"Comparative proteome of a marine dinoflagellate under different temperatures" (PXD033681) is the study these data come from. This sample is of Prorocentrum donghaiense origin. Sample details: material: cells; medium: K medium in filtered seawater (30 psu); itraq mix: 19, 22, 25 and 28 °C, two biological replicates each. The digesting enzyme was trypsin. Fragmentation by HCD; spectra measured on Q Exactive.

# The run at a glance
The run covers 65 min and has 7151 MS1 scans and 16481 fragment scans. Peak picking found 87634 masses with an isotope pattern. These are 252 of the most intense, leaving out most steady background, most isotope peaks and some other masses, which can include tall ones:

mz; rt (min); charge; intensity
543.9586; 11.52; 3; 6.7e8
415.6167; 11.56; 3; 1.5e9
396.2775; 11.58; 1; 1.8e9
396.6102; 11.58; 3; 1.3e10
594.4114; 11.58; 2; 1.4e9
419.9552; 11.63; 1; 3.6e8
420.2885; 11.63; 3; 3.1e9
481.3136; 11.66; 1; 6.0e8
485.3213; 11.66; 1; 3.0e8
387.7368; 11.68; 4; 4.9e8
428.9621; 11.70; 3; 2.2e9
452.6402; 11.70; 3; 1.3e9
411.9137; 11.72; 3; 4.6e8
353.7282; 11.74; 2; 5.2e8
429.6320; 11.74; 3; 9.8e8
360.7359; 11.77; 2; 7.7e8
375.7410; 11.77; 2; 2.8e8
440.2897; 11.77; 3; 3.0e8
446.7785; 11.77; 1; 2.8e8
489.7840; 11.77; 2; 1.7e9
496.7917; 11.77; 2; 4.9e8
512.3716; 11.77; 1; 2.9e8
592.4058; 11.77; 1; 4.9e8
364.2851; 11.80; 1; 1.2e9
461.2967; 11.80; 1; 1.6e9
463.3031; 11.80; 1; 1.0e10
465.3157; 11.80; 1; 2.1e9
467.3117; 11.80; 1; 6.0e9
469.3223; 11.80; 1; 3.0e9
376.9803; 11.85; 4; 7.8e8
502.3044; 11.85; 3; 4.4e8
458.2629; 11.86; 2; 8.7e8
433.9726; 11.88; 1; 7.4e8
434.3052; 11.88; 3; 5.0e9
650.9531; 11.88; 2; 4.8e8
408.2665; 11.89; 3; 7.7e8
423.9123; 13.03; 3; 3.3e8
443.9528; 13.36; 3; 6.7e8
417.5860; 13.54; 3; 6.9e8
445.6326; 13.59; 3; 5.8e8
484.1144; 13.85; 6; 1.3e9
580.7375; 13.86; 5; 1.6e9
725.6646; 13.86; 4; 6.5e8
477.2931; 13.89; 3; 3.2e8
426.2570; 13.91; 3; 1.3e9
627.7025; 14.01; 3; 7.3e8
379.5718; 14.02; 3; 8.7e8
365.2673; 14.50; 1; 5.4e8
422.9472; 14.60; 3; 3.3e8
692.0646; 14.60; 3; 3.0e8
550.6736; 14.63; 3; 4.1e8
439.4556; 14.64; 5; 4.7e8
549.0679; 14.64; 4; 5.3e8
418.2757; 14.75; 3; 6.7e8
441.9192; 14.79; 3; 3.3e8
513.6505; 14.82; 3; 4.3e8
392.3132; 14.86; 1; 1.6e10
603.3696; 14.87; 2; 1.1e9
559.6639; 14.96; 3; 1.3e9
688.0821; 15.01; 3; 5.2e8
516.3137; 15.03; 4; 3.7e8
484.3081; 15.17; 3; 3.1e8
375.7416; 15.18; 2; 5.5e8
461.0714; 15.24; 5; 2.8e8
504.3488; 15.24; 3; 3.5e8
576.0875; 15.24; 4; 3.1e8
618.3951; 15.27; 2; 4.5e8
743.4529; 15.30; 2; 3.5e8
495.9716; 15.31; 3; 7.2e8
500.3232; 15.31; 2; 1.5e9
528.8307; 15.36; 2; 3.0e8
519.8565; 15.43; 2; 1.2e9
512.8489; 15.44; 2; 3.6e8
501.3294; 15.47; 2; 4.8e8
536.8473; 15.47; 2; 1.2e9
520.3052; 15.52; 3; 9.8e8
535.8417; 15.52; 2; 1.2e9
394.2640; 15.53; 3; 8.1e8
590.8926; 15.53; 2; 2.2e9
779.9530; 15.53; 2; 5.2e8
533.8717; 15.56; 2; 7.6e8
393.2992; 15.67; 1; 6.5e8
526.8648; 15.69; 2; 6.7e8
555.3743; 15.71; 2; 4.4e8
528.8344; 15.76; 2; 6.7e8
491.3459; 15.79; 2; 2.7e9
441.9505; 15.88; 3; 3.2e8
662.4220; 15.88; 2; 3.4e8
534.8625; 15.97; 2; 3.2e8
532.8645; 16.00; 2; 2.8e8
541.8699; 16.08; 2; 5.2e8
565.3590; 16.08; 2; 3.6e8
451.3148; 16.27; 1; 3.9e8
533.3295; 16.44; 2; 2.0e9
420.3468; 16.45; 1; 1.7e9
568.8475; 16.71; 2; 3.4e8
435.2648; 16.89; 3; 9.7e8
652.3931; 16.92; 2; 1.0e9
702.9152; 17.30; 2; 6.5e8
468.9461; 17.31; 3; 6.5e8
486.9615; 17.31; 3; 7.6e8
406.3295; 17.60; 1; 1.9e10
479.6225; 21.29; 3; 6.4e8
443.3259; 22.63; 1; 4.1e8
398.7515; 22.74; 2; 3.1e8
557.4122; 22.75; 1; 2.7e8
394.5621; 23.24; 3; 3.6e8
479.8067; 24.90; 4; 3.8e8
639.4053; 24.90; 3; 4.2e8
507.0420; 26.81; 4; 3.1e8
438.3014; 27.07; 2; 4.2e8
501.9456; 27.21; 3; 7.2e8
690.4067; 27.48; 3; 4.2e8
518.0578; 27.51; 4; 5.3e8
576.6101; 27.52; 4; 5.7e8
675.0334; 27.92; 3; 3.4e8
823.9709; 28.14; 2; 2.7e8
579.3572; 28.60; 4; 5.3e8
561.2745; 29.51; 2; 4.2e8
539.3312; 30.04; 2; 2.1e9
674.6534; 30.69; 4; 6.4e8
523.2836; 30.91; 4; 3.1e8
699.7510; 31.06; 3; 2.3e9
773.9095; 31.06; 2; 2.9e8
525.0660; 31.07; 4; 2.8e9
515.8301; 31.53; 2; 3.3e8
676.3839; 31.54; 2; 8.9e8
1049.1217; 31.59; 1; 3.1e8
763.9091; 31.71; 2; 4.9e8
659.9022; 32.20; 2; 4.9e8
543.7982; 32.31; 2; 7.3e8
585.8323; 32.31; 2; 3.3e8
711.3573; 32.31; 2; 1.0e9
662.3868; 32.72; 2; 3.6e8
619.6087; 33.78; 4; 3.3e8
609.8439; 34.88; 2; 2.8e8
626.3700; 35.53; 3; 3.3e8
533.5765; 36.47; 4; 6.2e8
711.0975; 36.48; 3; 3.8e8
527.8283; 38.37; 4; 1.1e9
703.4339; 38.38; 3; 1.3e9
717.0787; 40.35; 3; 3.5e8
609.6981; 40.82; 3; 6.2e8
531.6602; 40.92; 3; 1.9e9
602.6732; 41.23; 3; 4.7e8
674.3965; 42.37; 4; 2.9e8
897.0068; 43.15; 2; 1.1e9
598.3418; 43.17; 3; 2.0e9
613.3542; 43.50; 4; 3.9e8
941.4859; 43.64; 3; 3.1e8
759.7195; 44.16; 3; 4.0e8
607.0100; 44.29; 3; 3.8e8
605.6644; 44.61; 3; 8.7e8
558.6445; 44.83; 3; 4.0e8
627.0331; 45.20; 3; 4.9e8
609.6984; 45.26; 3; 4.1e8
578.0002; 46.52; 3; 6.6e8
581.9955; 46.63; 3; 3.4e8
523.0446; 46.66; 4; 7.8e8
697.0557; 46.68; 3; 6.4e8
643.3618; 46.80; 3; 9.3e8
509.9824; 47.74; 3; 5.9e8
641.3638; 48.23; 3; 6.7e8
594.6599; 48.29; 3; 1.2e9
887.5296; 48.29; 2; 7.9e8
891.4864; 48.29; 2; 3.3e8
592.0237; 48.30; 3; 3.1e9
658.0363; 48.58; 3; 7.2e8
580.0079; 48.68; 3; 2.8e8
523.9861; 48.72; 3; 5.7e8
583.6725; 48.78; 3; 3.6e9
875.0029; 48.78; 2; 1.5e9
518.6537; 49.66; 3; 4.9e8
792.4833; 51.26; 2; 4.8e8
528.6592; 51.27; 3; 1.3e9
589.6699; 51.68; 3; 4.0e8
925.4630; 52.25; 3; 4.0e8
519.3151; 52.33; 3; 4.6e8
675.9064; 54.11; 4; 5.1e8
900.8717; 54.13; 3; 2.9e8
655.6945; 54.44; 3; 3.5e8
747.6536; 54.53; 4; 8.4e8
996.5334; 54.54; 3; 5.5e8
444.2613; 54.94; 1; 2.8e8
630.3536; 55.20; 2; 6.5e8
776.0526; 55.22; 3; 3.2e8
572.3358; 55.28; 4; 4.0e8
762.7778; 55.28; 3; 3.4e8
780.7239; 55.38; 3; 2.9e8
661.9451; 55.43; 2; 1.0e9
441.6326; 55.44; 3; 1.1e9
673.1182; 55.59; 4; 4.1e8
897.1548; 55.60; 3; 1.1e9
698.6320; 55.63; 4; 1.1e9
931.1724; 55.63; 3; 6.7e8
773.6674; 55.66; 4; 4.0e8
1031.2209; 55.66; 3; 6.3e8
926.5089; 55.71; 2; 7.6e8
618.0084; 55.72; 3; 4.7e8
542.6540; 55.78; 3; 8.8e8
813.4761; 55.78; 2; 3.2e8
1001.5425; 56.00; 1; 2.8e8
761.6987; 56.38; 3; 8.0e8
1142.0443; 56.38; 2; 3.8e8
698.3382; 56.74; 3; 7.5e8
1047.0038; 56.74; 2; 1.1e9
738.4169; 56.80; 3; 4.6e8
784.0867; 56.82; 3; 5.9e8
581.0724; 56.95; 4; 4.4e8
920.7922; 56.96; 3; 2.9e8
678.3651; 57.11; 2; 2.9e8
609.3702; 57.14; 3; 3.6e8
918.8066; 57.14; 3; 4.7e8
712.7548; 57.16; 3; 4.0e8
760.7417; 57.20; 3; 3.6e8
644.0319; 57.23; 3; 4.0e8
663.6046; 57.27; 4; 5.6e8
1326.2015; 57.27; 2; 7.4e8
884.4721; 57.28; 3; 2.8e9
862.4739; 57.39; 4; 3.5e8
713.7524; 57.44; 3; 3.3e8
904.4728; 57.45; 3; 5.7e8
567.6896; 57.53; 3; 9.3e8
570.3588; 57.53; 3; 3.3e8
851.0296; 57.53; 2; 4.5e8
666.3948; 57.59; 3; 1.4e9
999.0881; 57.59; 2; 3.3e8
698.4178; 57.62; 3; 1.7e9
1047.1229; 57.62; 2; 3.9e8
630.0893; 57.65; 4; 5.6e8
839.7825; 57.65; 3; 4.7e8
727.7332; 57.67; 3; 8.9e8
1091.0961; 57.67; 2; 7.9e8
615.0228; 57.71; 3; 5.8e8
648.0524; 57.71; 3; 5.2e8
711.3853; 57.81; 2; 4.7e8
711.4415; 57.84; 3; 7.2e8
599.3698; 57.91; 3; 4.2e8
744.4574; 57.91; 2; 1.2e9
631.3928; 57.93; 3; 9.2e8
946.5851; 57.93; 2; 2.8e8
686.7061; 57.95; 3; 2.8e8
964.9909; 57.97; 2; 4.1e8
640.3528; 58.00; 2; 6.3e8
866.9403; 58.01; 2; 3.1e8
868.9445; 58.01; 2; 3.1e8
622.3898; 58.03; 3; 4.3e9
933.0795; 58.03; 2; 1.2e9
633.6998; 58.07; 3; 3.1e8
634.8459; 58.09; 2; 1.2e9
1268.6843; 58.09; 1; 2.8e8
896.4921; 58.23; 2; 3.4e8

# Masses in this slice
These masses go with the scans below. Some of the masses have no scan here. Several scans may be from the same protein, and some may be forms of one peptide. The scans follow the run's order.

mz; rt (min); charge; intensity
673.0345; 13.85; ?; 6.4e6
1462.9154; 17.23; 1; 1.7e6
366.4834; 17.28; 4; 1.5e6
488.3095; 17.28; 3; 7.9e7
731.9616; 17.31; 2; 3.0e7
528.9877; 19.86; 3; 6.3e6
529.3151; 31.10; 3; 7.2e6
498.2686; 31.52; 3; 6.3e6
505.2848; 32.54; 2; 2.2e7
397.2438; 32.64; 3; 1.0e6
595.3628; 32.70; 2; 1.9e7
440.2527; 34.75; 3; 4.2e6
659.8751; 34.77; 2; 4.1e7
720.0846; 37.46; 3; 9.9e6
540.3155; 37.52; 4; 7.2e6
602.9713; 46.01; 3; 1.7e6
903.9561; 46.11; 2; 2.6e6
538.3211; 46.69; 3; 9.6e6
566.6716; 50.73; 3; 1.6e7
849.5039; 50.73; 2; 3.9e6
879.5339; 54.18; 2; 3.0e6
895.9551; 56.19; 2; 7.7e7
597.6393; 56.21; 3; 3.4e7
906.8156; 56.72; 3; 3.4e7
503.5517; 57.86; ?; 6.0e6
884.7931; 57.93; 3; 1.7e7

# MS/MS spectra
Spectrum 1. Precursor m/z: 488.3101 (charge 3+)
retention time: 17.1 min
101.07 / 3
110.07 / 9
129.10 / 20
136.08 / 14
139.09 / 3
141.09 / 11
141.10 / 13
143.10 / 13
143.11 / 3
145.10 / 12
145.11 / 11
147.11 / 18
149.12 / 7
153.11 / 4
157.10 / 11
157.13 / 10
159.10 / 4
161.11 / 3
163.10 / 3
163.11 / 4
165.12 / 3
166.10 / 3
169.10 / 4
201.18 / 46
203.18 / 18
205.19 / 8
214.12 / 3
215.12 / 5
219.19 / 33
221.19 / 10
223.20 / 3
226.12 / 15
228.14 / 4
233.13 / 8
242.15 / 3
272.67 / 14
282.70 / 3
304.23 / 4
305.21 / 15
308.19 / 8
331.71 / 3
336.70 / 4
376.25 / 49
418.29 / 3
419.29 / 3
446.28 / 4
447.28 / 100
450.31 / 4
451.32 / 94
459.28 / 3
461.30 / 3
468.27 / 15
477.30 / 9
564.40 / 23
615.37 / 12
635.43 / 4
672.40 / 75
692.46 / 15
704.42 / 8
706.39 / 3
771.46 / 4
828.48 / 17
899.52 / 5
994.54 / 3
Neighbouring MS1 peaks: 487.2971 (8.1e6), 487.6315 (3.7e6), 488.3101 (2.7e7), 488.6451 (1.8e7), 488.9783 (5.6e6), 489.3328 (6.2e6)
Putative peptide: [+304.2054]-AAPAGVGAIK[+304.2054]
Match confidence: very high
From: Branched-chain-amino-acid transaminase (PCOR1329_LOCUS11656, A0ABN9QG74, Prorocentrum cordatum)
Fragment assignments:
* 447.28 = b_2
* 451.32 = y_1
* 672.40 = b_5
* 376.25 = b_1
* 564.40 = y_2
* 129.10 = int. GV-CO
* 828.48 = b_7
* 692.46 = y_4
* 226.12 = int. PAG
* 305.21 = tag ion
* 141.10 = int. AP-CO
* 615.37 = b_4
* 157.10 = int. GV
* 899.52 = b_8
* 635.43 = y_3
* 169.10 = int. AP
* 771.46 = b_6
* 214.12 = int. GVG
* 282.70 = y_2²⁺
* 419.29 = a_2

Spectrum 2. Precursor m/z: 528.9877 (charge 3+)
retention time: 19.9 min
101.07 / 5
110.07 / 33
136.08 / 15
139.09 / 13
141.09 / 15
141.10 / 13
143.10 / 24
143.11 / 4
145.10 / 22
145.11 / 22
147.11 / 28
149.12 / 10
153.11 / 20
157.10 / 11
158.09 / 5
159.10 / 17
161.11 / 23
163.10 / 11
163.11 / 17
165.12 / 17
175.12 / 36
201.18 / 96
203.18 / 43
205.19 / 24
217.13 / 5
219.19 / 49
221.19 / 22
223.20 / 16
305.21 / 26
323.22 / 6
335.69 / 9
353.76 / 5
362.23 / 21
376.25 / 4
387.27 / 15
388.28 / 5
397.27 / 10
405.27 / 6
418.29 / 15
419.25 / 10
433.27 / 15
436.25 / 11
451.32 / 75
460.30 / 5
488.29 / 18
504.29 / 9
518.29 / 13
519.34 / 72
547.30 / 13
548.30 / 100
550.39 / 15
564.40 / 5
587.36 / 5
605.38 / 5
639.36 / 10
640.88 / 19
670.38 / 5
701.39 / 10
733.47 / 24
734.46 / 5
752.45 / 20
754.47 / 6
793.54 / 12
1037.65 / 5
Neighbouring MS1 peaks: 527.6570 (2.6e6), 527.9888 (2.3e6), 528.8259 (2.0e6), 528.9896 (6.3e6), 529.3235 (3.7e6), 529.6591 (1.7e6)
Putative peptide: not identified

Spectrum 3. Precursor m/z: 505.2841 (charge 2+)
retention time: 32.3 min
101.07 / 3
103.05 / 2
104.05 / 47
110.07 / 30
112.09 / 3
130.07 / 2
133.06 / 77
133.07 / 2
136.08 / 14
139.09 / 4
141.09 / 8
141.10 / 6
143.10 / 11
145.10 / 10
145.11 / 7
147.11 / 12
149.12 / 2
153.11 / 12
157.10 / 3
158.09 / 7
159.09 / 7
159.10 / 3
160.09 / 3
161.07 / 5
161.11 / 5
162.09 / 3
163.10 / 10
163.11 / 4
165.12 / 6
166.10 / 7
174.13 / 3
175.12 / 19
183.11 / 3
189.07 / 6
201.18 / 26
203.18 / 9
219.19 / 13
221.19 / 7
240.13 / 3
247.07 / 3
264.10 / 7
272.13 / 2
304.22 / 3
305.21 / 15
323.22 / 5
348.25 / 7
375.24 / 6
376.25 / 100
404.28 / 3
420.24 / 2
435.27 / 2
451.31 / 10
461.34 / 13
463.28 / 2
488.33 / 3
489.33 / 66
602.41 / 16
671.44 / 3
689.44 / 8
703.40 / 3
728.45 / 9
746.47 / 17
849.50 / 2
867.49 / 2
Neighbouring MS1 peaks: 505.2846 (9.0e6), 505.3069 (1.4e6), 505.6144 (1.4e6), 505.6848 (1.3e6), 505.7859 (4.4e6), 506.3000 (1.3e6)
Putative peptide: [+304.2054]-AILSGMN
Match confidence: very high
From: Biogenesis of lysosome-related organelles complex 1 subunit 1 (PCOR1329_LOCUS84060, A0ABN9YE08, Prorocentrum cordatum)
Fragment assignments:
* 376.25 = b_1
* 133.06 = y_1
* 489.33 = b_2
* 104.05 = immonium M
* 746.47 = b_5
* 602.41 = b_3
* 305.21 = tag ion
* 461.34 = a_2
* 728.45 = b_5-H2O
* 689.44 = b_4
* 348.25 = a_1
* 264.10 = y_2
* 189.07 = int. GM
* 161.07 = int. GM-CO
* 671.44 = b_4-H2O
* 247.07 = y_2-NH3

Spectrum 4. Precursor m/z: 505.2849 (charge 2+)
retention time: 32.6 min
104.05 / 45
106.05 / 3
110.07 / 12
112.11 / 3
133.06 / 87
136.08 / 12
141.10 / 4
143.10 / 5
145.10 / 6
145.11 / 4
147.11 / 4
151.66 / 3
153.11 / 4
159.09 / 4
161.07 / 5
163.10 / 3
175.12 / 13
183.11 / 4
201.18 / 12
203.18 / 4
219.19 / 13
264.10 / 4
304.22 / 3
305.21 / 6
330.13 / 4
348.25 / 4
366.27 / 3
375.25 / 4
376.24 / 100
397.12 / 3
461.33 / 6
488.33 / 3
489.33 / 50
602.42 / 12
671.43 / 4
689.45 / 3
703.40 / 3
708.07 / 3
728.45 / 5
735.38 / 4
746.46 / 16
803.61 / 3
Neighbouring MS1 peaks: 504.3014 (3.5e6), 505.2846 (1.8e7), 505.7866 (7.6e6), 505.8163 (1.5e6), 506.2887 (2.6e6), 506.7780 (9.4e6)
The same precursor as scan 3 and at about the same time. Shared peaks include that scan's b_1, b_2, b_3, b_4, b_5, y_1 and y_2.
Putative peptide: [+304.2054]-AILSGMN
Match confidence: very high
From: Biogenesis of lysosome-related organelles complex 1 subunit 1 (PCOR1329_LOCUS84060, A0ABN9YE08, Prorocentrum cordatum)
Fragment assignments:
* 376.24 = b_1
* 133.06 = y_1
* 489.33 = b_2
* 104.05 = immonium M
* 746.46 = b_5
* 602.42 = b_3
* 461.33 = a_2
* 728.45 = b_5-H2O
* 671.43 = b_4-H2O
* 264.10 = y_2
* 348.25 = a_1
* 689.45 = b_4

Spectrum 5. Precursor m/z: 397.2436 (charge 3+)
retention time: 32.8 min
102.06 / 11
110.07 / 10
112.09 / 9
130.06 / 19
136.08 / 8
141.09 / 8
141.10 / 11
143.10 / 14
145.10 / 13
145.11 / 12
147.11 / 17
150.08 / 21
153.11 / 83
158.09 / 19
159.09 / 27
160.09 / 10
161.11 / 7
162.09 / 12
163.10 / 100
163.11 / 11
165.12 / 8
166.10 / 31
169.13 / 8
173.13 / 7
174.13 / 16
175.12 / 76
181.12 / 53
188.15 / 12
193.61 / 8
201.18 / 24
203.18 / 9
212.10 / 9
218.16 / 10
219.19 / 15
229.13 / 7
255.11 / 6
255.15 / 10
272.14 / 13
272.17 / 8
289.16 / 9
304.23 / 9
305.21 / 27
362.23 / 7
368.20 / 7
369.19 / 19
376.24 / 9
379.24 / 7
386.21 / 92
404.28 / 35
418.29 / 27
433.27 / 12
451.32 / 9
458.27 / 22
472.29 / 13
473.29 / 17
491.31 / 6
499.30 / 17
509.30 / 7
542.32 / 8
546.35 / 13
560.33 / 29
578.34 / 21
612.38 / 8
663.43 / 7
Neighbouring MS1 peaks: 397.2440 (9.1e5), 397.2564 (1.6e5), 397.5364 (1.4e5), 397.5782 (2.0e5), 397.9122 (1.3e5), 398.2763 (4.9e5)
Putative peptide: [+304.2054]-VSSLIPNR
Match confidence: very high
From: Protein translocase subunit SecA (PCOR1329_LOCUS45000, A0ABN9U4H7, Prorocentrum cordatum)
Fragment assignments:
* 386.21 = y_3
* 175.12 = y_1
* 404.28 = b_1
* 560.33 = b_3-H2O
* 305.21 = tag ion
* 578.34 = b_3
* 369.19 = y_3-NH3
* 158.09 = y_1-NH3
* 473.29 = b_2-H2O
* 499.30 = y_4
* 272.14 = y_2-NH3
* 289.16 = y_2
* 112.09 = immonium R-NH3
* 193.61 = y_3²⁺
* 612.38 = y_5
* 368.20 = y_3-H2O
* 491.31 = b_2

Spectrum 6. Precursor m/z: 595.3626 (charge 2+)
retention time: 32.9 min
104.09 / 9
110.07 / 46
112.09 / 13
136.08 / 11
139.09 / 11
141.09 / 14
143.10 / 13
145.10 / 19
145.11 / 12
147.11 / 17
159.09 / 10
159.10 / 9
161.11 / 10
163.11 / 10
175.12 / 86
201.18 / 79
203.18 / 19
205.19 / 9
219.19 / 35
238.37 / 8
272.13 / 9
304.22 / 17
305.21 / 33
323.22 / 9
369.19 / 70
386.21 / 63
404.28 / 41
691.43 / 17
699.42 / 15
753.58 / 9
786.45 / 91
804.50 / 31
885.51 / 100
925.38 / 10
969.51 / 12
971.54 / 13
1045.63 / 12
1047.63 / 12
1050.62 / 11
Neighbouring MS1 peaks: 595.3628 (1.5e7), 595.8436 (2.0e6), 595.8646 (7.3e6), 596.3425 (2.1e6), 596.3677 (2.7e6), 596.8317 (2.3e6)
Same neutral mass as scan 5, in a different charge state and at about the same time. The peaks in common include that scan's b_1, y_1 and y_3.
Putative peptide: [+304.2054]-VSSLIPNR
Match confidence: high
From: Protein translocase subunit SecA (PCOR1329_LOCUS45000, A0ABN9U4H7, Prorocentrum cordatum)
Fragment assignments:
* 786.45 = y_7
* 175.12 = y_1
* 369.19 = y_3-NH3
* 386.21 = y_3
* 404.28 = b_1
* 804.50 = b_5
* 691.43 = b_4
* 699.42 = y_6
* 112.09 = immonium R-NH3
* 272.13 = y_2-NH3

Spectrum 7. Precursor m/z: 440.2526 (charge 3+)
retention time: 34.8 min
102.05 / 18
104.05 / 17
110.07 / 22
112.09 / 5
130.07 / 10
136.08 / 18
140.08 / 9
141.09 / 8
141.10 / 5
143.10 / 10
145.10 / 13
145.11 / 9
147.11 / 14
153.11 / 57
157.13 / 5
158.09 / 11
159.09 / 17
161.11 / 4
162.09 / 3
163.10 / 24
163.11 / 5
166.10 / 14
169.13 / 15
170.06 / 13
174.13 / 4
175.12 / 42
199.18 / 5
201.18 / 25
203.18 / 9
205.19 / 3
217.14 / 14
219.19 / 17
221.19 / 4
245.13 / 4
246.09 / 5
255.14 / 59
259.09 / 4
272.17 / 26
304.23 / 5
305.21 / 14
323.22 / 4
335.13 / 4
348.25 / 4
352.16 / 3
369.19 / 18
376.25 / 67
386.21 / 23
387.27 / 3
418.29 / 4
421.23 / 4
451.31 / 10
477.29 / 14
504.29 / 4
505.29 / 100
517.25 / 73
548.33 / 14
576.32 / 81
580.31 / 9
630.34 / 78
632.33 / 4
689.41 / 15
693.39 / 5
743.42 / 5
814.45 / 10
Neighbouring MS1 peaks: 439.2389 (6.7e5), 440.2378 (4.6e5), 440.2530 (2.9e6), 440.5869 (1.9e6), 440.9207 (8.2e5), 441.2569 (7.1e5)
Putative peptide: [+304.2054]-AEAILMNPR
Match confidence: very high
From: Clathrin heavy chain (PCOR1329_LOCUS42518, A0ABN9TVQ9, Prorocentrum cordatum)
Fragment assignments:
* 505.29 = b_2
* 576.32 = b_3
* 630.34 = y_5
* 517.25 = y_4
* 376.25 = b_1
* 255.14 = y_2-NH3
* 175.12 = y_1
* 272.17 = y_2
* 386.21 = y_3
* 369.19 = y_3-NH3
* 102.05 = immonium E
* 104.05 = immonium M
* 689.41 = b_4
* 217.14 = int. LM-CO
* 305.21 = tag ion
* 548.33 = a_3
* 477.29 = a_2
* 158.09 = y_1-NH3
* 814.45 = y_7
* 743.42 = y_6
* 112.09 = immonium R-NH3
* 246.09 = int. MN
* 348.25 = a_1
* 245.13 = int. LM

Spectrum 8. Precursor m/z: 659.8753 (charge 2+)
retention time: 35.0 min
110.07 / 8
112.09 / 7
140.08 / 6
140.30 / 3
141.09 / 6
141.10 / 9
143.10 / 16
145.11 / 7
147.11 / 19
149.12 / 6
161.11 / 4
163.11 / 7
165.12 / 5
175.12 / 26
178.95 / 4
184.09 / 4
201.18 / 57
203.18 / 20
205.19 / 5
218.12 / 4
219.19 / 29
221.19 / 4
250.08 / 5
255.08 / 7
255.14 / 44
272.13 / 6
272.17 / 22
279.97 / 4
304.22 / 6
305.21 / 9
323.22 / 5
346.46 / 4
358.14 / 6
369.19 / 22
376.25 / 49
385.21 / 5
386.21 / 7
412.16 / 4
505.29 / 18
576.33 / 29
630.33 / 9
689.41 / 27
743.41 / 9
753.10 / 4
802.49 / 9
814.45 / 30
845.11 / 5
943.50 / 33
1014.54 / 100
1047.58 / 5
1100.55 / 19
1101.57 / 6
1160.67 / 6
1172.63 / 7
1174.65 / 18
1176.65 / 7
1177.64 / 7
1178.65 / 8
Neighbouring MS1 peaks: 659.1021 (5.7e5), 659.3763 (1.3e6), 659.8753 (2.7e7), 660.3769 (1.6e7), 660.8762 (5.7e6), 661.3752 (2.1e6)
Same neutral mass as scan 7, at another charge and at about the same time. The peaks in common include that scan's b_3, b_4, y_1, y_2, y_3, y_5, y_6 and y_7.
Putative peptide: [+304.2054]-AEAILMNPR
Match confidence: very high
From: Clathrin heavy chain (PCOR1329_LOCUS42518, A0ABN9TVQ9, Prorocentrum cordatum)
Fragment assignments:
* 376.25 = b_1
* 255.14 = y_2-NH3
* 943.50 = y_8
* 814.45 = y_7
* 576.33 = b_3
* 689.41 = b_4
* 175.12 = y_1
* 369.19 = y_3-NH3
* 272.17 = y_2
* 505.29 = b_2
* 305.21 = tag ion
* 743.41 = y_6
* 630.33 = y_5
* 802.49 = b_5
* 112.09 = immonium R-NH3
* 386.21 = y_3
* 1047.58 = b_7

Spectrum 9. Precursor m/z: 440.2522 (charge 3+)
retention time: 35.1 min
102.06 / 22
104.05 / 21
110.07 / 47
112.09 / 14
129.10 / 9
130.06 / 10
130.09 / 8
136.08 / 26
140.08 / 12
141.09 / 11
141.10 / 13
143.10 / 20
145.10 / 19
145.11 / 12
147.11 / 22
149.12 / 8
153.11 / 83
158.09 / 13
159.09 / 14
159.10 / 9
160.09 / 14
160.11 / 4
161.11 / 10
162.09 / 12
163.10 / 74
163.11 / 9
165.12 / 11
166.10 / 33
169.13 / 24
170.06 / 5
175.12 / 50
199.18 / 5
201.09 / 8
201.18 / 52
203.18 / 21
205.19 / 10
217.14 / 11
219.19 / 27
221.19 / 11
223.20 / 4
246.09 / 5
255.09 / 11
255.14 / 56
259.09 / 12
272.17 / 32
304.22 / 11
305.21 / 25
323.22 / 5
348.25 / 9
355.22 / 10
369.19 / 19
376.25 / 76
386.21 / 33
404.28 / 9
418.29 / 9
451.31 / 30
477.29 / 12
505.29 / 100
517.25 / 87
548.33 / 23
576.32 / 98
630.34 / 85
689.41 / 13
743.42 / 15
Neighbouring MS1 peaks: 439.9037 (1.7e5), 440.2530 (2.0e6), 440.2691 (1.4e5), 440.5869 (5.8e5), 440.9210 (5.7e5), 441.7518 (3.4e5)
Same precursor as scan 7 and at about the same time. Shared peaks include scan 7's b_3, b_4, y_1, y_2, y_3, y_4, y_5 and y_6.
Putative peptide: [+304.2054]-AEAILMNPR
Match confidence: very high
From: Clathrin heavy chain (PCOR1329_LOCUS42518, A0ABN9TVQ9, Prorocentrum cordatum)
Fragment assignments:
* 505.29 = b_2
* 576.32 = b_3
* 517.25 = y_4
* 630.34 = y_5
* 376.25 = b_1
* 255.14 = y_2-NH3
* 175.12 = y_1
* 386.21 = y_3
* 272.17 = y_2
* 305.21 = tag ion
* 548.33 = a_3
* 102.06 = immonium E
* 104.05 = immonium M
* 369.19 = y_3-NH3
* 743.42 = y_6
* 112.09 = immonium R-NH3
* 158.09 = y_1-NH3
* 689.41 = b_4
* 477.29 = a_2
* 348.25 = a_1
* 201.09 = int. EA
* 246.09 = int. MN

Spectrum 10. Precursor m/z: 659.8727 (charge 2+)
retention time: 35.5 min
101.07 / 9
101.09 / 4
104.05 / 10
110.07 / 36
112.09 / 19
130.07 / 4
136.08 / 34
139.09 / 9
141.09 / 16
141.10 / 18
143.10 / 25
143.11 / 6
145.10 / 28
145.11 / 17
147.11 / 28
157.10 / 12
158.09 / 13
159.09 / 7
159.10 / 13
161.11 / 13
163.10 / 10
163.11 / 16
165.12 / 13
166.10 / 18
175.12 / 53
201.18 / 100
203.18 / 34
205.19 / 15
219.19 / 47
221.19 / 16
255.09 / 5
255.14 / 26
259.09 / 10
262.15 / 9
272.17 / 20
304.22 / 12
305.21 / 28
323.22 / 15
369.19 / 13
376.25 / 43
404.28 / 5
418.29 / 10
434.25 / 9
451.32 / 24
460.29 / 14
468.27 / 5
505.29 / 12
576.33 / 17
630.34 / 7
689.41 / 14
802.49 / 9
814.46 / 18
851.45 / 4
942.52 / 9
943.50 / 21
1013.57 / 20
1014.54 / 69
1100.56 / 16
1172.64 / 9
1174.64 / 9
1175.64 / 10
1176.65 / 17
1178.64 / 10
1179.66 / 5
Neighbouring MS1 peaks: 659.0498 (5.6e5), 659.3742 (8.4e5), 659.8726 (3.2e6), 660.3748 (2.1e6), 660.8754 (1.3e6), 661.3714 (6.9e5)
Same neutral mass as scan 9, at another charge and at about the same time. The peaks in common include that scan's b_1, b_2, b_3, b_4, y_1, y_2 and y_5.
Putative peptide: [+304.2054]-AEAILMNPR
Match confidence: very high
From: Clathrin heavy chain (PCOR1329_LOCUS42518, A0ABN9TVQ9, Prorocentrum cordatum)
Fragment assignments:
* 175.12 = y_1
* 376.25 = b_1
* 305.21 = tag ion
* 255.14 = y_2-NH3
* 943.50 = y_8
* 272.17 = y_2
* 112.09 = immonium R-NH3
* 814.46 = y_7
* 576.33 = b_3
* 689.41 = b_4
* 158.09 = y_1-NH3
* 369.19 = y_3-NH3
* 505.29 = b_2
* 104.05 = immonium M
* 802.49 = b_5
* 630.34 = y_5

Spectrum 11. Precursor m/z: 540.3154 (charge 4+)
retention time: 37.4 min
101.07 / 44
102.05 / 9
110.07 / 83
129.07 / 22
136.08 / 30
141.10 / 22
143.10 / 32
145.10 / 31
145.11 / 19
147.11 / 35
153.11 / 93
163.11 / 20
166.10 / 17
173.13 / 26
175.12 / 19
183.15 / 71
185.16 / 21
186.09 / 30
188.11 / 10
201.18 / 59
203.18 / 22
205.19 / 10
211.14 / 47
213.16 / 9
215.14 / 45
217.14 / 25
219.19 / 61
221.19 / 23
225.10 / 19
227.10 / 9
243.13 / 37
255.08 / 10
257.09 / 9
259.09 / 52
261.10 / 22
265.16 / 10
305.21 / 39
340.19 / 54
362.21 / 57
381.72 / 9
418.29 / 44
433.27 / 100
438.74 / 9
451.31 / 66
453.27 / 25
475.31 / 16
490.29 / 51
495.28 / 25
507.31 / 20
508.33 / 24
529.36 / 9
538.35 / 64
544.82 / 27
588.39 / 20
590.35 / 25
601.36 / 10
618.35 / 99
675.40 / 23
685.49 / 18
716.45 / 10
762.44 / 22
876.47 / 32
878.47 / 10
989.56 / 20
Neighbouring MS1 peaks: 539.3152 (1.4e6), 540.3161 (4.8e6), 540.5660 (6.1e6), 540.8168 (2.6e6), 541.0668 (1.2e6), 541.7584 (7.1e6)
Putative peptide: [+304.2054]-QGQPLEIVLNSHSK[+304.2054]
Match confidence: very high
From: Uncharacterized protein (PCOR1329_LOCUS44178, A0ABN9U1Y1, Prorocentrum cordatum)
Fragment assignments:
* 433.27 = b_1
* 618.35 = b_3
* 110.07 = immonium H
* 451.31 = y_1
* 538.35 = y_2
* 340.19 = int. PLE
* 490.29 = b_2
* 101.07 = immonium Q
* 305.21 = tag ion
* 876.47 = y_5
* 544.82 = y_7²⁺
* 590.35 = a_3
* 495.28 = y_6²⁺
* 453.27 = int. PLEI
* 675.40 = y_3
* 762.44 = y_4
* 989.56 = y_6
* 601.36 = y_8²⁺
* 438.74 = y_5²⁺
* 102.05 = immonium E
* 381.72 = y_4²⁺

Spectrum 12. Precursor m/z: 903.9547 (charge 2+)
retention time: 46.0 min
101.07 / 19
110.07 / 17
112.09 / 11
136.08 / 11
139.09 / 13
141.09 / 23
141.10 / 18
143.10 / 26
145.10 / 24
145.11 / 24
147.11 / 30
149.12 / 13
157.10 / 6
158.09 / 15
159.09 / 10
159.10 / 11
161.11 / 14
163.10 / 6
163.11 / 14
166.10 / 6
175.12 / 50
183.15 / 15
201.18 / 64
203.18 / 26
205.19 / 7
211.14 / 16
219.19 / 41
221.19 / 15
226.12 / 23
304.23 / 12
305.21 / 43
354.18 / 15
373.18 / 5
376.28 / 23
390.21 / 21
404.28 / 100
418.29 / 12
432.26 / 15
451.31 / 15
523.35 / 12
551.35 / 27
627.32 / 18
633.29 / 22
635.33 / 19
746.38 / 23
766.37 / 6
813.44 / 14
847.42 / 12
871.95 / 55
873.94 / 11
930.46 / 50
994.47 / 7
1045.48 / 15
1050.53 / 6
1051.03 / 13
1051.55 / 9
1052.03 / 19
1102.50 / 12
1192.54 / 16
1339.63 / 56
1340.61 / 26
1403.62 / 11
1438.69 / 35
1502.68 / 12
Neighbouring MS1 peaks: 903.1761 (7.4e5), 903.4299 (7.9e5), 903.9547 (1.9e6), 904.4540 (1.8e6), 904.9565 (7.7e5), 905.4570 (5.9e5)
Putative peptide: [+304.2054]-VFFDM[+15.9949]TIGGESAGR
Match confidence: very high
From: Peptidyl-prolyl cis-trans isomerase (PCOR1329_LOCUS10682, A0ABN9QIH5, Prorocentrum cordatum)
Fragment assignments:
* 404.28 = b_1
* 1339.63 = y_13-CH4SO
* 871.95 = prec-CH4SO²⁺
* 930.46 = y_10-CH4SO
* 175.12 = y_1
* 551.35 = b_2
* 746.38 = y_8
* 376.28 = a_1
* 633.29 = y_7
* 390.21 = y_4
* 1045.48 = y_11-CH4SO
* 158.09 = y_1-NH3
* 813.44 = b_4
* 847.42 = y_9
* 523.35 = a_2
* 1403.62 = y_13
* 112.09 = immonium R-NH3
* 994.47 = y_10
* 373.18 = y_4-NH3

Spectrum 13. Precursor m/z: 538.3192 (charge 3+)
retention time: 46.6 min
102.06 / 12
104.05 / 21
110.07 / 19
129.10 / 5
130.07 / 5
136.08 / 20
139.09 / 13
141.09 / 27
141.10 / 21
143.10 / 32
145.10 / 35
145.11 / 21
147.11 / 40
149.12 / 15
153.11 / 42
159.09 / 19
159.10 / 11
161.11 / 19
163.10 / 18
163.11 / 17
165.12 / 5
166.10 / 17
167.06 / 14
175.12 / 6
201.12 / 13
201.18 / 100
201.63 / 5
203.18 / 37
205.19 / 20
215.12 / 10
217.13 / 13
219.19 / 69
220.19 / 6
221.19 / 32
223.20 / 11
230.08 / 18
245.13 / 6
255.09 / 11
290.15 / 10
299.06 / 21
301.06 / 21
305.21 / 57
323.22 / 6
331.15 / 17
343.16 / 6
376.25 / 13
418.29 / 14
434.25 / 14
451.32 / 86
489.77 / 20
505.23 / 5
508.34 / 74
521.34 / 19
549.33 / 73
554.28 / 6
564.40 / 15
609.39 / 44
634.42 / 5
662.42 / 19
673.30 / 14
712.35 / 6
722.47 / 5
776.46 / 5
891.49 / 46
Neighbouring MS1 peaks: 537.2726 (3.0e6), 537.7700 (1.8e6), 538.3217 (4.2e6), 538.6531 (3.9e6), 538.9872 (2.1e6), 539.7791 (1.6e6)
Putative peptide: unassigned

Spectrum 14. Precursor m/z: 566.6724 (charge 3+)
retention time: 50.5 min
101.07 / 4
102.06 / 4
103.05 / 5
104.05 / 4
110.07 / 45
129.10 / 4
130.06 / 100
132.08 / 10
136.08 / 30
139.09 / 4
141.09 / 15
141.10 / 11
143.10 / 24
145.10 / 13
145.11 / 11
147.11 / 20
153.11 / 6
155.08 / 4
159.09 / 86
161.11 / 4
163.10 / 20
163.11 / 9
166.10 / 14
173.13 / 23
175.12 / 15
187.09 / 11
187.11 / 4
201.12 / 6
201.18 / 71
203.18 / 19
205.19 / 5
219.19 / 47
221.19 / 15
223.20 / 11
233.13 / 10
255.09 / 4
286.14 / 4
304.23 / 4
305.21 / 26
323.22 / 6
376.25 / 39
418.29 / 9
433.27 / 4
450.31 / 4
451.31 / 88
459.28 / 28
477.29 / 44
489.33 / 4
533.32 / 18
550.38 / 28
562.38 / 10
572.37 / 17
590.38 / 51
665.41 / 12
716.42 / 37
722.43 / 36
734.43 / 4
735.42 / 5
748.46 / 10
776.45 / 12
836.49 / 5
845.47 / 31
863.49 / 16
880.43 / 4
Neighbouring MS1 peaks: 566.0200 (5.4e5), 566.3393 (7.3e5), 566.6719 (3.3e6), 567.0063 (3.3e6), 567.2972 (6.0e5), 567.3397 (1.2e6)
Putative peptide: [+304.2054]-ATLWSIGDVK[+304.2054]
Match confidence: very high
From: Eukaryotic translation initiation factor 2A (PCOR1329_LOCUS59805, A0ABN9VQ64, Prorocentrum cordatum)
Fragment assignments:
* 451.31 = y_1
* 159.09 = immonium W
* 590.38 = b_3
* 477.29 = b_2
* 376.25 = b_1
* 722.43 = y_4
* 845.47 = b_5-H2O
* 459.28 = b_2-H2O
* 550.38 = y_2
* 305.21 = tag ion
* 173.13 = int. SI-CO
* 572.37 = b_3-H2O
* 863.49 = b_5
* 776.45 = b_4
* 665.41 = y_3
* 562.38 = a_3
* 748.46 = a_4
* 201.12 = int. SI

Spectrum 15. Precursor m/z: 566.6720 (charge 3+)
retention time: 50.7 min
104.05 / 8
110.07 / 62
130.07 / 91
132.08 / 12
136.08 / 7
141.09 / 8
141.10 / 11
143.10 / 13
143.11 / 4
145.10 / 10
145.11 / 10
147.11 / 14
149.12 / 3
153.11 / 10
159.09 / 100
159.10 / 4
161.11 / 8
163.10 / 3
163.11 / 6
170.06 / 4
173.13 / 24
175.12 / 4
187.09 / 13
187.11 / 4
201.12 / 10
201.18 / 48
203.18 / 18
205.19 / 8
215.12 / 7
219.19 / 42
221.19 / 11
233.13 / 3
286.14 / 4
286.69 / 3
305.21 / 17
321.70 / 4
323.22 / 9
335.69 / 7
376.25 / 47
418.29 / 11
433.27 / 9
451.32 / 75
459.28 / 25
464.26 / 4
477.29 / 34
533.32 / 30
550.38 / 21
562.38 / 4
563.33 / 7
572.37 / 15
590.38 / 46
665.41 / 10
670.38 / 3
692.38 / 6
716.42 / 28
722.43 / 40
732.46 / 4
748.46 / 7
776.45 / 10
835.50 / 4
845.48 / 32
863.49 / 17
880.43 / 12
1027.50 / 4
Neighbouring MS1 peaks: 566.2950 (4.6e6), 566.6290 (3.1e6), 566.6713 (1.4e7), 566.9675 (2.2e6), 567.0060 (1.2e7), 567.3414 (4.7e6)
The same precursor as scan 14 and at about the same time. Shared peaks include that scan's b_2, b_3, b_4, b_5, y_1, y_2, y_3 and y_4.
Putative peptide: [+304.2054]-ATLWSIGDVK[+304.2054]
Match confidence: very high
From: Eukaryotic translation initiation factor 2A (PCOR1329_LOCUS59805, A0ABN9VQ64, Prorocentrum cordatum)
Fragment assignments:
* 159.09 = immonium W
* 451.32 = y_1
* 376.25 = b_1
* 590.38 = b_3
* 722.43 = y_4
* 477.29 = b_2
* 845.48 = b_5-H2O
* 459.28 = b_2-H2O
* 173.13 = int. SI-CO
* 550.38 = y_2
* 305.21 = tag ion
* 863.49 = b_5
* 572.37 = b_3-H2O
* 665.41 = y_3
* 776.45 = b_4
* 201.12 = int. SI
* 748.46 = a_4
* 562.38 = a_3
* 286.14 = int. IGD
* 835.50 = a_5

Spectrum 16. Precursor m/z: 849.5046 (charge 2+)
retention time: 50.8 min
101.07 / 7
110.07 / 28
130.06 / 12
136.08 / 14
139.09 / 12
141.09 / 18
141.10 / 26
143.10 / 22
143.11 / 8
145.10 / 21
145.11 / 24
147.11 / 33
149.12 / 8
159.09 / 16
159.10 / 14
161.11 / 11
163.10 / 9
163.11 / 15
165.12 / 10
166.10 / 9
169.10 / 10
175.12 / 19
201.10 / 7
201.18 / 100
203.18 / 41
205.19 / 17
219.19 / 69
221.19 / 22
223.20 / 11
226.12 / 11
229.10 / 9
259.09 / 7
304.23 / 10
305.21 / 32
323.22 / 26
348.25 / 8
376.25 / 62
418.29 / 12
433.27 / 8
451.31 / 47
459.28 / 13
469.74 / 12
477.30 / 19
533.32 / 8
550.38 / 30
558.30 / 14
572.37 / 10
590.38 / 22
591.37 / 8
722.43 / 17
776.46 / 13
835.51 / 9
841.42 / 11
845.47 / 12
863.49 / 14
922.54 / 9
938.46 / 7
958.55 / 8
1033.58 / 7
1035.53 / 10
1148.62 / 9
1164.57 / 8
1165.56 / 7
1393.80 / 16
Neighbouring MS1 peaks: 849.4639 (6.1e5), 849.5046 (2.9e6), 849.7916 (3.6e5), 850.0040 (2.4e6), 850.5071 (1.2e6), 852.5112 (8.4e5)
The same neutral mass as scan 15, at another charge and at about the same time. The peaks in common include that scan's b_1, b_2, b_3, b_4, b_5, y_1, y_2 and y_4.
Putative peptide: [+304.2054]-ATLWSIGDVK[+304.2054]
Match confidence: very high
From: Eukaryotic translation initiation factor 2A (PCOR1329_LOCUS59805, A0ABN9VQ64, Prorocentrum cordatum)
Fragment assignments:
* 376.25 = b_1
* 451.31 = y_1
* 305.21 = tag ion
* 550.38 = y_2
* 590.38 = b_3
* 477.30 = b_2
* 722.43 = y_4
* 159.09 = immonium W
* 863.49 = b_5
* 459.28 = b_2-H2O
* 776.46 = b_4
* 845.47 = b_5-H2O
* 572.37 = b_3-H2O
* 922.54 = y_6
* 1148.62 = b_8
* 835.51 = y_5
* 348.25 = a_1
* 958.55 = b_6-H2O
* 1033.58 = b_7

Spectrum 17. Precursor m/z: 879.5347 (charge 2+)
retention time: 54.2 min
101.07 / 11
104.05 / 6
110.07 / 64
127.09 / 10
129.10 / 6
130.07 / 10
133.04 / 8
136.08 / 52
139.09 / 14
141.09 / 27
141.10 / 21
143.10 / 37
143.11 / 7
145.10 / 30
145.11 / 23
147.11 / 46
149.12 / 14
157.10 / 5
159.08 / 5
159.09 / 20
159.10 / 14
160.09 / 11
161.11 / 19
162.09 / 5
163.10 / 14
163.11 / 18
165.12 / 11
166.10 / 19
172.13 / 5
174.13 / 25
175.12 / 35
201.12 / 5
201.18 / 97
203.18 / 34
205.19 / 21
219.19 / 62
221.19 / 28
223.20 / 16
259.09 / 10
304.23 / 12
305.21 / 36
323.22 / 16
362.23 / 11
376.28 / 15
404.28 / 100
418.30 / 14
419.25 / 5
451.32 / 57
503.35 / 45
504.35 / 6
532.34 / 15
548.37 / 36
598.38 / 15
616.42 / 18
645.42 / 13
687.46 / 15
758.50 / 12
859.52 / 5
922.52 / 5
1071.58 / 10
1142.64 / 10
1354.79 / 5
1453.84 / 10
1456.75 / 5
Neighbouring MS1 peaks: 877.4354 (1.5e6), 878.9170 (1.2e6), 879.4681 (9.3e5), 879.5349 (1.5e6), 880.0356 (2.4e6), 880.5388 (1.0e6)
Putative peptide: [+304.2054]-VVLAASSEVFK[+304.2054]
Match confidence: very high
From: BTB domain-containing protein (PCOR1329_LOCUS76753, A0ABN9XHV8, Prorocentrum cordatum)
Fragment assignments:
* 404.28 = b_1
* 451.32 = y_1
* 503.35 = b_2
* 305.21 = tag ion
* 616.42 = b_3
* 598.38 = y_2
* 687.46 = b_4
* 376.28 = a_1
* 758.50 = b_5
* 1142.64 = y_8
* 1071.58 = y_7
* 1354.79 = y_10

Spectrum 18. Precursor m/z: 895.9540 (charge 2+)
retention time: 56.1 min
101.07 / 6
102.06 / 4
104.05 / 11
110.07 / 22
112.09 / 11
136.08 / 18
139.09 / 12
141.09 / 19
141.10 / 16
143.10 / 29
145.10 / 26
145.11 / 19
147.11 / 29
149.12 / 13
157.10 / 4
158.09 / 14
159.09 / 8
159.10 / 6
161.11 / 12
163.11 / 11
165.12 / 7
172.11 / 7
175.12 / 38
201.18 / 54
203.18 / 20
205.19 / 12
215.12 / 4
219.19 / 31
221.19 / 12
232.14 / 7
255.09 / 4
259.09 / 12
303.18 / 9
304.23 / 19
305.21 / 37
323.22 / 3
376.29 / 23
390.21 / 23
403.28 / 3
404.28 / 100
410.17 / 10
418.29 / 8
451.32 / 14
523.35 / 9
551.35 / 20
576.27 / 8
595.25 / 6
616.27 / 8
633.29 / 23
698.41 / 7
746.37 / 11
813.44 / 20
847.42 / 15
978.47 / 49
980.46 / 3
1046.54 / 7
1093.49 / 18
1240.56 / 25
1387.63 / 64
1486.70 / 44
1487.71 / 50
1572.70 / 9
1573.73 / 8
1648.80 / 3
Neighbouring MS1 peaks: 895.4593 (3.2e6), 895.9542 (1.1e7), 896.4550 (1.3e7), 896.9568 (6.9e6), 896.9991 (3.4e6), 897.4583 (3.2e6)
Compared with scan 12, the neutral mass is about 16.00 Da lighter. Shared peaks include scan 12's b_1, b_2, b_4, y_1, y_4, y_7, y_8 and y_9. Moved by the same mass: that scan's y_10 to 978.47, y_13 to 1387.63.
Putative peptide: [+304.2054]-VFFDMTIGGESAGR
Match confidence: very high
From: Peptidyl-prolyl cis-trans isomerase (PCOR1329_LOCUS10682, A0ABN9QIH5, Prorocentrum cordatum)
Fragment assignments:
* 404.28 = b_1
* 1387.63 = y_13
* 978.47 = y_10
* 175.12 = y_1
* 1240.56 = y_12
* 390.21 = y_4
* 633.29 = y_7
* 376.29 = a_1
* 551.35 = b_2
* 813.44 = b_4
* 1093.49 = y_11
* 847.42 = y_9
* 158.09 = y_1-NH3
* 746.37 = y_8
* 112.09 = immonium R-NH3
* 104.05 = immonium M
* 410.17 = int. FFD
* 523.35 = a_2
* 303.18 = y_3
* 576.27 = y_6
* 616.27 = y_7-NH3
* 698.41 = b_3
* 232.14 = y_2
* 215.12 = y_2-NH3
* 102.06 = immonium E

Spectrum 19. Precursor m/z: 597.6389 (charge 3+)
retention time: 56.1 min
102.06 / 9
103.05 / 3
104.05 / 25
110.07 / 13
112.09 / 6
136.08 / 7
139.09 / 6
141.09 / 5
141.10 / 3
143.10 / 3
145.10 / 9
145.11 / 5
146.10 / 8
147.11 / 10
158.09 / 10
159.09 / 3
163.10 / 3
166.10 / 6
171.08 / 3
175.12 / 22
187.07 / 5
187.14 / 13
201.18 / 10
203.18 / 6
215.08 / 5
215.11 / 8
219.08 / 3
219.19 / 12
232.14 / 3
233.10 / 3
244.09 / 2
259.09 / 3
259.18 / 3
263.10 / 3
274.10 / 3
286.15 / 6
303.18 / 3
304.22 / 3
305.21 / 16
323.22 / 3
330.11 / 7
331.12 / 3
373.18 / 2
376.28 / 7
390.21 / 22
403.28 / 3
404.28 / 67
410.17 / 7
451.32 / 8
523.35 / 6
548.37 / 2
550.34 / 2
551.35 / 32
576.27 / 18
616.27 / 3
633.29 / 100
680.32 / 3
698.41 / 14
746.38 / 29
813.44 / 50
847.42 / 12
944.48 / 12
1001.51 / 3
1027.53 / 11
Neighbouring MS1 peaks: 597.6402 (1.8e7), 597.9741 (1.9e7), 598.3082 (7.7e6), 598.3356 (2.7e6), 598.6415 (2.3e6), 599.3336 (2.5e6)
Same neutral mass as scan 18, in a different charge state and at about the same time. Recurring here: that scan's y_1, y_2, y_3, y_4, y_6, y_7, y_8 and y_9.
Putative peptide: [+304.2054]-VFFDMTIGGESAGR
Match confidence: very high
From: Peptidyl-prolyl cis-trans isomerase (PCOR1329_LOCUS10682, A0ABN9QIH5, Prorocentrum cordatum)
Fragment assignments:
* 633.29 = y_7
* 404.28 = b_1
* 813.44 = b_4
* 551.35 = b_2
* 746.38 = y_8
* 104.05 = immonium M
* 175.12 = y_1
* 390.21 = y_4
* 576.27 = y_6
* 305.21 = tag ion
* 698.41 = b_3
* 944.48 = b_5
* 847.42 = y_9
* 1027.53 = b_6-H2O
* 158.09 = y_1-NH3
* 102.06 = immonium E
* 215.11 = y_2-NH3
* 376.28 = a_1
* 410.17 = int. FFD
* 523.35 = a_2
* 286.15 = y_3-NH3
* 112.09 = immonium R-NH3
* 215.08 = int. MT-H2O
* 187.07 = int. GE
* 303.18 = y_3
* 233.10 = int. MT
* 232.14 = y_2
* 274.10 = int. GES
* 616.27 = y_7-NH3
* 331.12 = int. GGES
* 263.10 = int. FD
* 373.18 = y_4-NH3
* 244.09 = int. GGE

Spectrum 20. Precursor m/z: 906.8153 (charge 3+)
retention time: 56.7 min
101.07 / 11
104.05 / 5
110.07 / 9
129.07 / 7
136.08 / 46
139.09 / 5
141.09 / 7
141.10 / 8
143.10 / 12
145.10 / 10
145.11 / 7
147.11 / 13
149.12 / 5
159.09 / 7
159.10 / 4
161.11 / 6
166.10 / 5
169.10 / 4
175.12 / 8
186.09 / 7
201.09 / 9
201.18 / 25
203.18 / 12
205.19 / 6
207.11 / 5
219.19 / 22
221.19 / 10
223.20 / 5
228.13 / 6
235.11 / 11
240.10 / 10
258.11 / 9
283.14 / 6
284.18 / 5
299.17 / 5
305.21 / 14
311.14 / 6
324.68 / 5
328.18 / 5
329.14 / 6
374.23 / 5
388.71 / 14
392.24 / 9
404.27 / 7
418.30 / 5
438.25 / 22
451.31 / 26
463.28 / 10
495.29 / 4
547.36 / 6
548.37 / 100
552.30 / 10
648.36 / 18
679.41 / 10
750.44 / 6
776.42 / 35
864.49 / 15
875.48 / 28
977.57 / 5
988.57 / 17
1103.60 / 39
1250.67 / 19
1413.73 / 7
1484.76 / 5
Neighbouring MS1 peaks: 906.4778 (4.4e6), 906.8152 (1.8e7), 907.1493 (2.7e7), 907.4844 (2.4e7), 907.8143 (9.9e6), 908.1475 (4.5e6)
Putative peptide: no confident match

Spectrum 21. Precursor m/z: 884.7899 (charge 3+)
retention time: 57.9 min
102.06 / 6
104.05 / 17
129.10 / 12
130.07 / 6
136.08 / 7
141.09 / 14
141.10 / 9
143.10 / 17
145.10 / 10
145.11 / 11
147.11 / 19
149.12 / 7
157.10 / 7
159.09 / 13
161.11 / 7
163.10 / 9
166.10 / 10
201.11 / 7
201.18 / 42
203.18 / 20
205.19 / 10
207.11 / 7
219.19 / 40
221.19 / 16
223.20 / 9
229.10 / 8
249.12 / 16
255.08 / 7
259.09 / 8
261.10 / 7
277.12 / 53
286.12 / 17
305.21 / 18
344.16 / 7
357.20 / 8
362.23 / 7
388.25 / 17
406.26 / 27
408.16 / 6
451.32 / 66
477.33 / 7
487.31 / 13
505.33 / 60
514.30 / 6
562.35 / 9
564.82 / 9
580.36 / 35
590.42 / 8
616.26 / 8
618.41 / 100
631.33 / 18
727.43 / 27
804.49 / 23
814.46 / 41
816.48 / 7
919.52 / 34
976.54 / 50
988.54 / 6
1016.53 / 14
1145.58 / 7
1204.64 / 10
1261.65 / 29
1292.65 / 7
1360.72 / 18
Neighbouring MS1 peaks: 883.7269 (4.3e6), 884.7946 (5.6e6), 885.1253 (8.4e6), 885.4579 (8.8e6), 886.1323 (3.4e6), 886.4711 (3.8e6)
Putative peptide: unassigned

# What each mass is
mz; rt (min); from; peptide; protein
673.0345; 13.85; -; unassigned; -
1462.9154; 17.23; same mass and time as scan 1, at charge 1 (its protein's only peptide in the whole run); [+304.2054]-AAPAGVGAIK[+304.2054]; Branched-chain-amino-acid transaminase (A0ABN9QG74) (rests on one peptide)
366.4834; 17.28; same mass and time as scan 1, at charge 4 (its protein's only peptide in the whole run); [+304.2054]-AAPAGVGAIK[+304.2054]; Branched-chain-amino-acid transaminase (A0ABN9QG74) (rests on one peptide)
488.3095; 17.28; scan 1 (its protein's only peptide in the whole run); [+304.2054]-AAPAGVGAIK[+304.2054]; Branched-chain-amino-acid transaminase (A0ABN9QG74) (rests on one peptide)
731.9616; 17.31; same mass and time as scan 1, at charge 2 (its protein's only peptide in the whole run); [+304.2054]-AAPAGVGAIK[+304.2054]; Branched-chain-amino-acid transaminase (A0ABN9QG74) (rests on one peptide)
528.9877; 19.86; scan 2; unassigned; -
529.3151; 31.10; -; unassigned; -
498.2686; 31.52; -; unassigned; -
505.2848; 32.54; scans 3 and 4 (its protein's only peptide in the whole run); [+304.2054]-AILSGMN; Biogenesis of lysosome-related organelles complex 1 subunit 1 (A0ABN9YE08) (rests on one peptide)
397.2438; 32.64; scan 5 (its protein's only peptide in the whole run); [+304.2054]-VSSLIPNR; Protein translocase subunit SecA (A0ABN9U4H7) (rests on one peptide)
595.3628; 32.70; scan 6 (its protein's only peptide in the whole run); [+304.2054]-VSSLIPNR; Protein translocase subunit SecA (A0ABN9U4H7) (rests on one peptide)
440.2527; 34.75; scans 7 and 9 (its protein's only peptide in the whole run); [+304.2054]-AEAILMNPR; Clathrin heavy chain (A0ABN9TVQ9) (rests on one peptide)
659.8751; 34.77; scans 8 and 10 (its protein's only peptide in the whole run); [+304.2054]-AEAILMNPR; Clathrin heavy chain (A0ABN9TVQ9) (rests on one peptide)
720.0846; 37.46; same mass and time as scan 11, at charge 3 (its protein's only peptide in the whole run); [+304.2054]-QGQPLEIVLNSHSK[+304.2054]; Uncharacterized protein (A0ABN9U1Y1) (rests on one peptide)
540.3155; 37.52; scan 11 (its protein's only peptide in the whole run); [+304.2054]-QGQPLEIVLNSHSK[+304.2054]; Uncharacterized protein (A0ABN9U1Y1) (rests on one peptide)
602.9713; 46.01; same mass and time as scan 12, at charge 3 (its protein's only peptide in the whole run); [+304.2054]-VFFDM[+15.9949]TIGGESAGR; Peptidyl-prolyl cis-trans isomerase (A0ABN9QIH5) (rests on one peptide)
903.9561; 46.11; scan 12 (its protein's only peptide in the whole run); [+304.2054]-VFFDM[+15.9949]TIGGESAGR; Peptidyl-prolyl cis-trans isomerase (A0ABN9QIH5) (rests on one peptide)
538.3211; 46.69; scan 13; unassigned; -
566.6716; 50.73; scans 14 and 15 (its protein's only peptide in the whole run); [+304.2054]-ATLWSIGDVK[+304.2054]; Eukaryotic translation initiation factor 2A (A0ABN9VQ64) (rests on one peptide)
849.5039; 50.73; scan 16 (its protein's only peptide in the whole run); [+304.2054]-ATLWSIGDVK[+304.2054]; Eukaryotic translation initiation factor 2A (A0ABN9VQ64) (rests on one peptide)
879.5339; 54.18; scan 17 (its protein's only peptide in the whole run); [+304.2054]-VVLAASSEVFK[+304.2054]; BTB domain-containing protein (A0ABN9XHV8) (rests on one peptide)
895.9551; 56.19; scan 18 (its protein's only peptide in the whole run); [+304.2054]-VFFDMTIGGESAGR; Peptidyl-prolyl cis-trans isomerase (A0ABN9QIH5) (rests on one peptide)
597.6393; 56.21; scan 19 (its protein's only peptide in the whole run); [+304.2054]-VFFDMTIGGESAGR; Peptidyl-prolyl cis-trans isomerase (A0ABN9QIH5) (rests on one peptide)
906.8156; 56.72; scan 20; unassigned; -
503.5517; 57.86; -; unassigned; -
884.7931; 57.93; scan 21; unassigned; -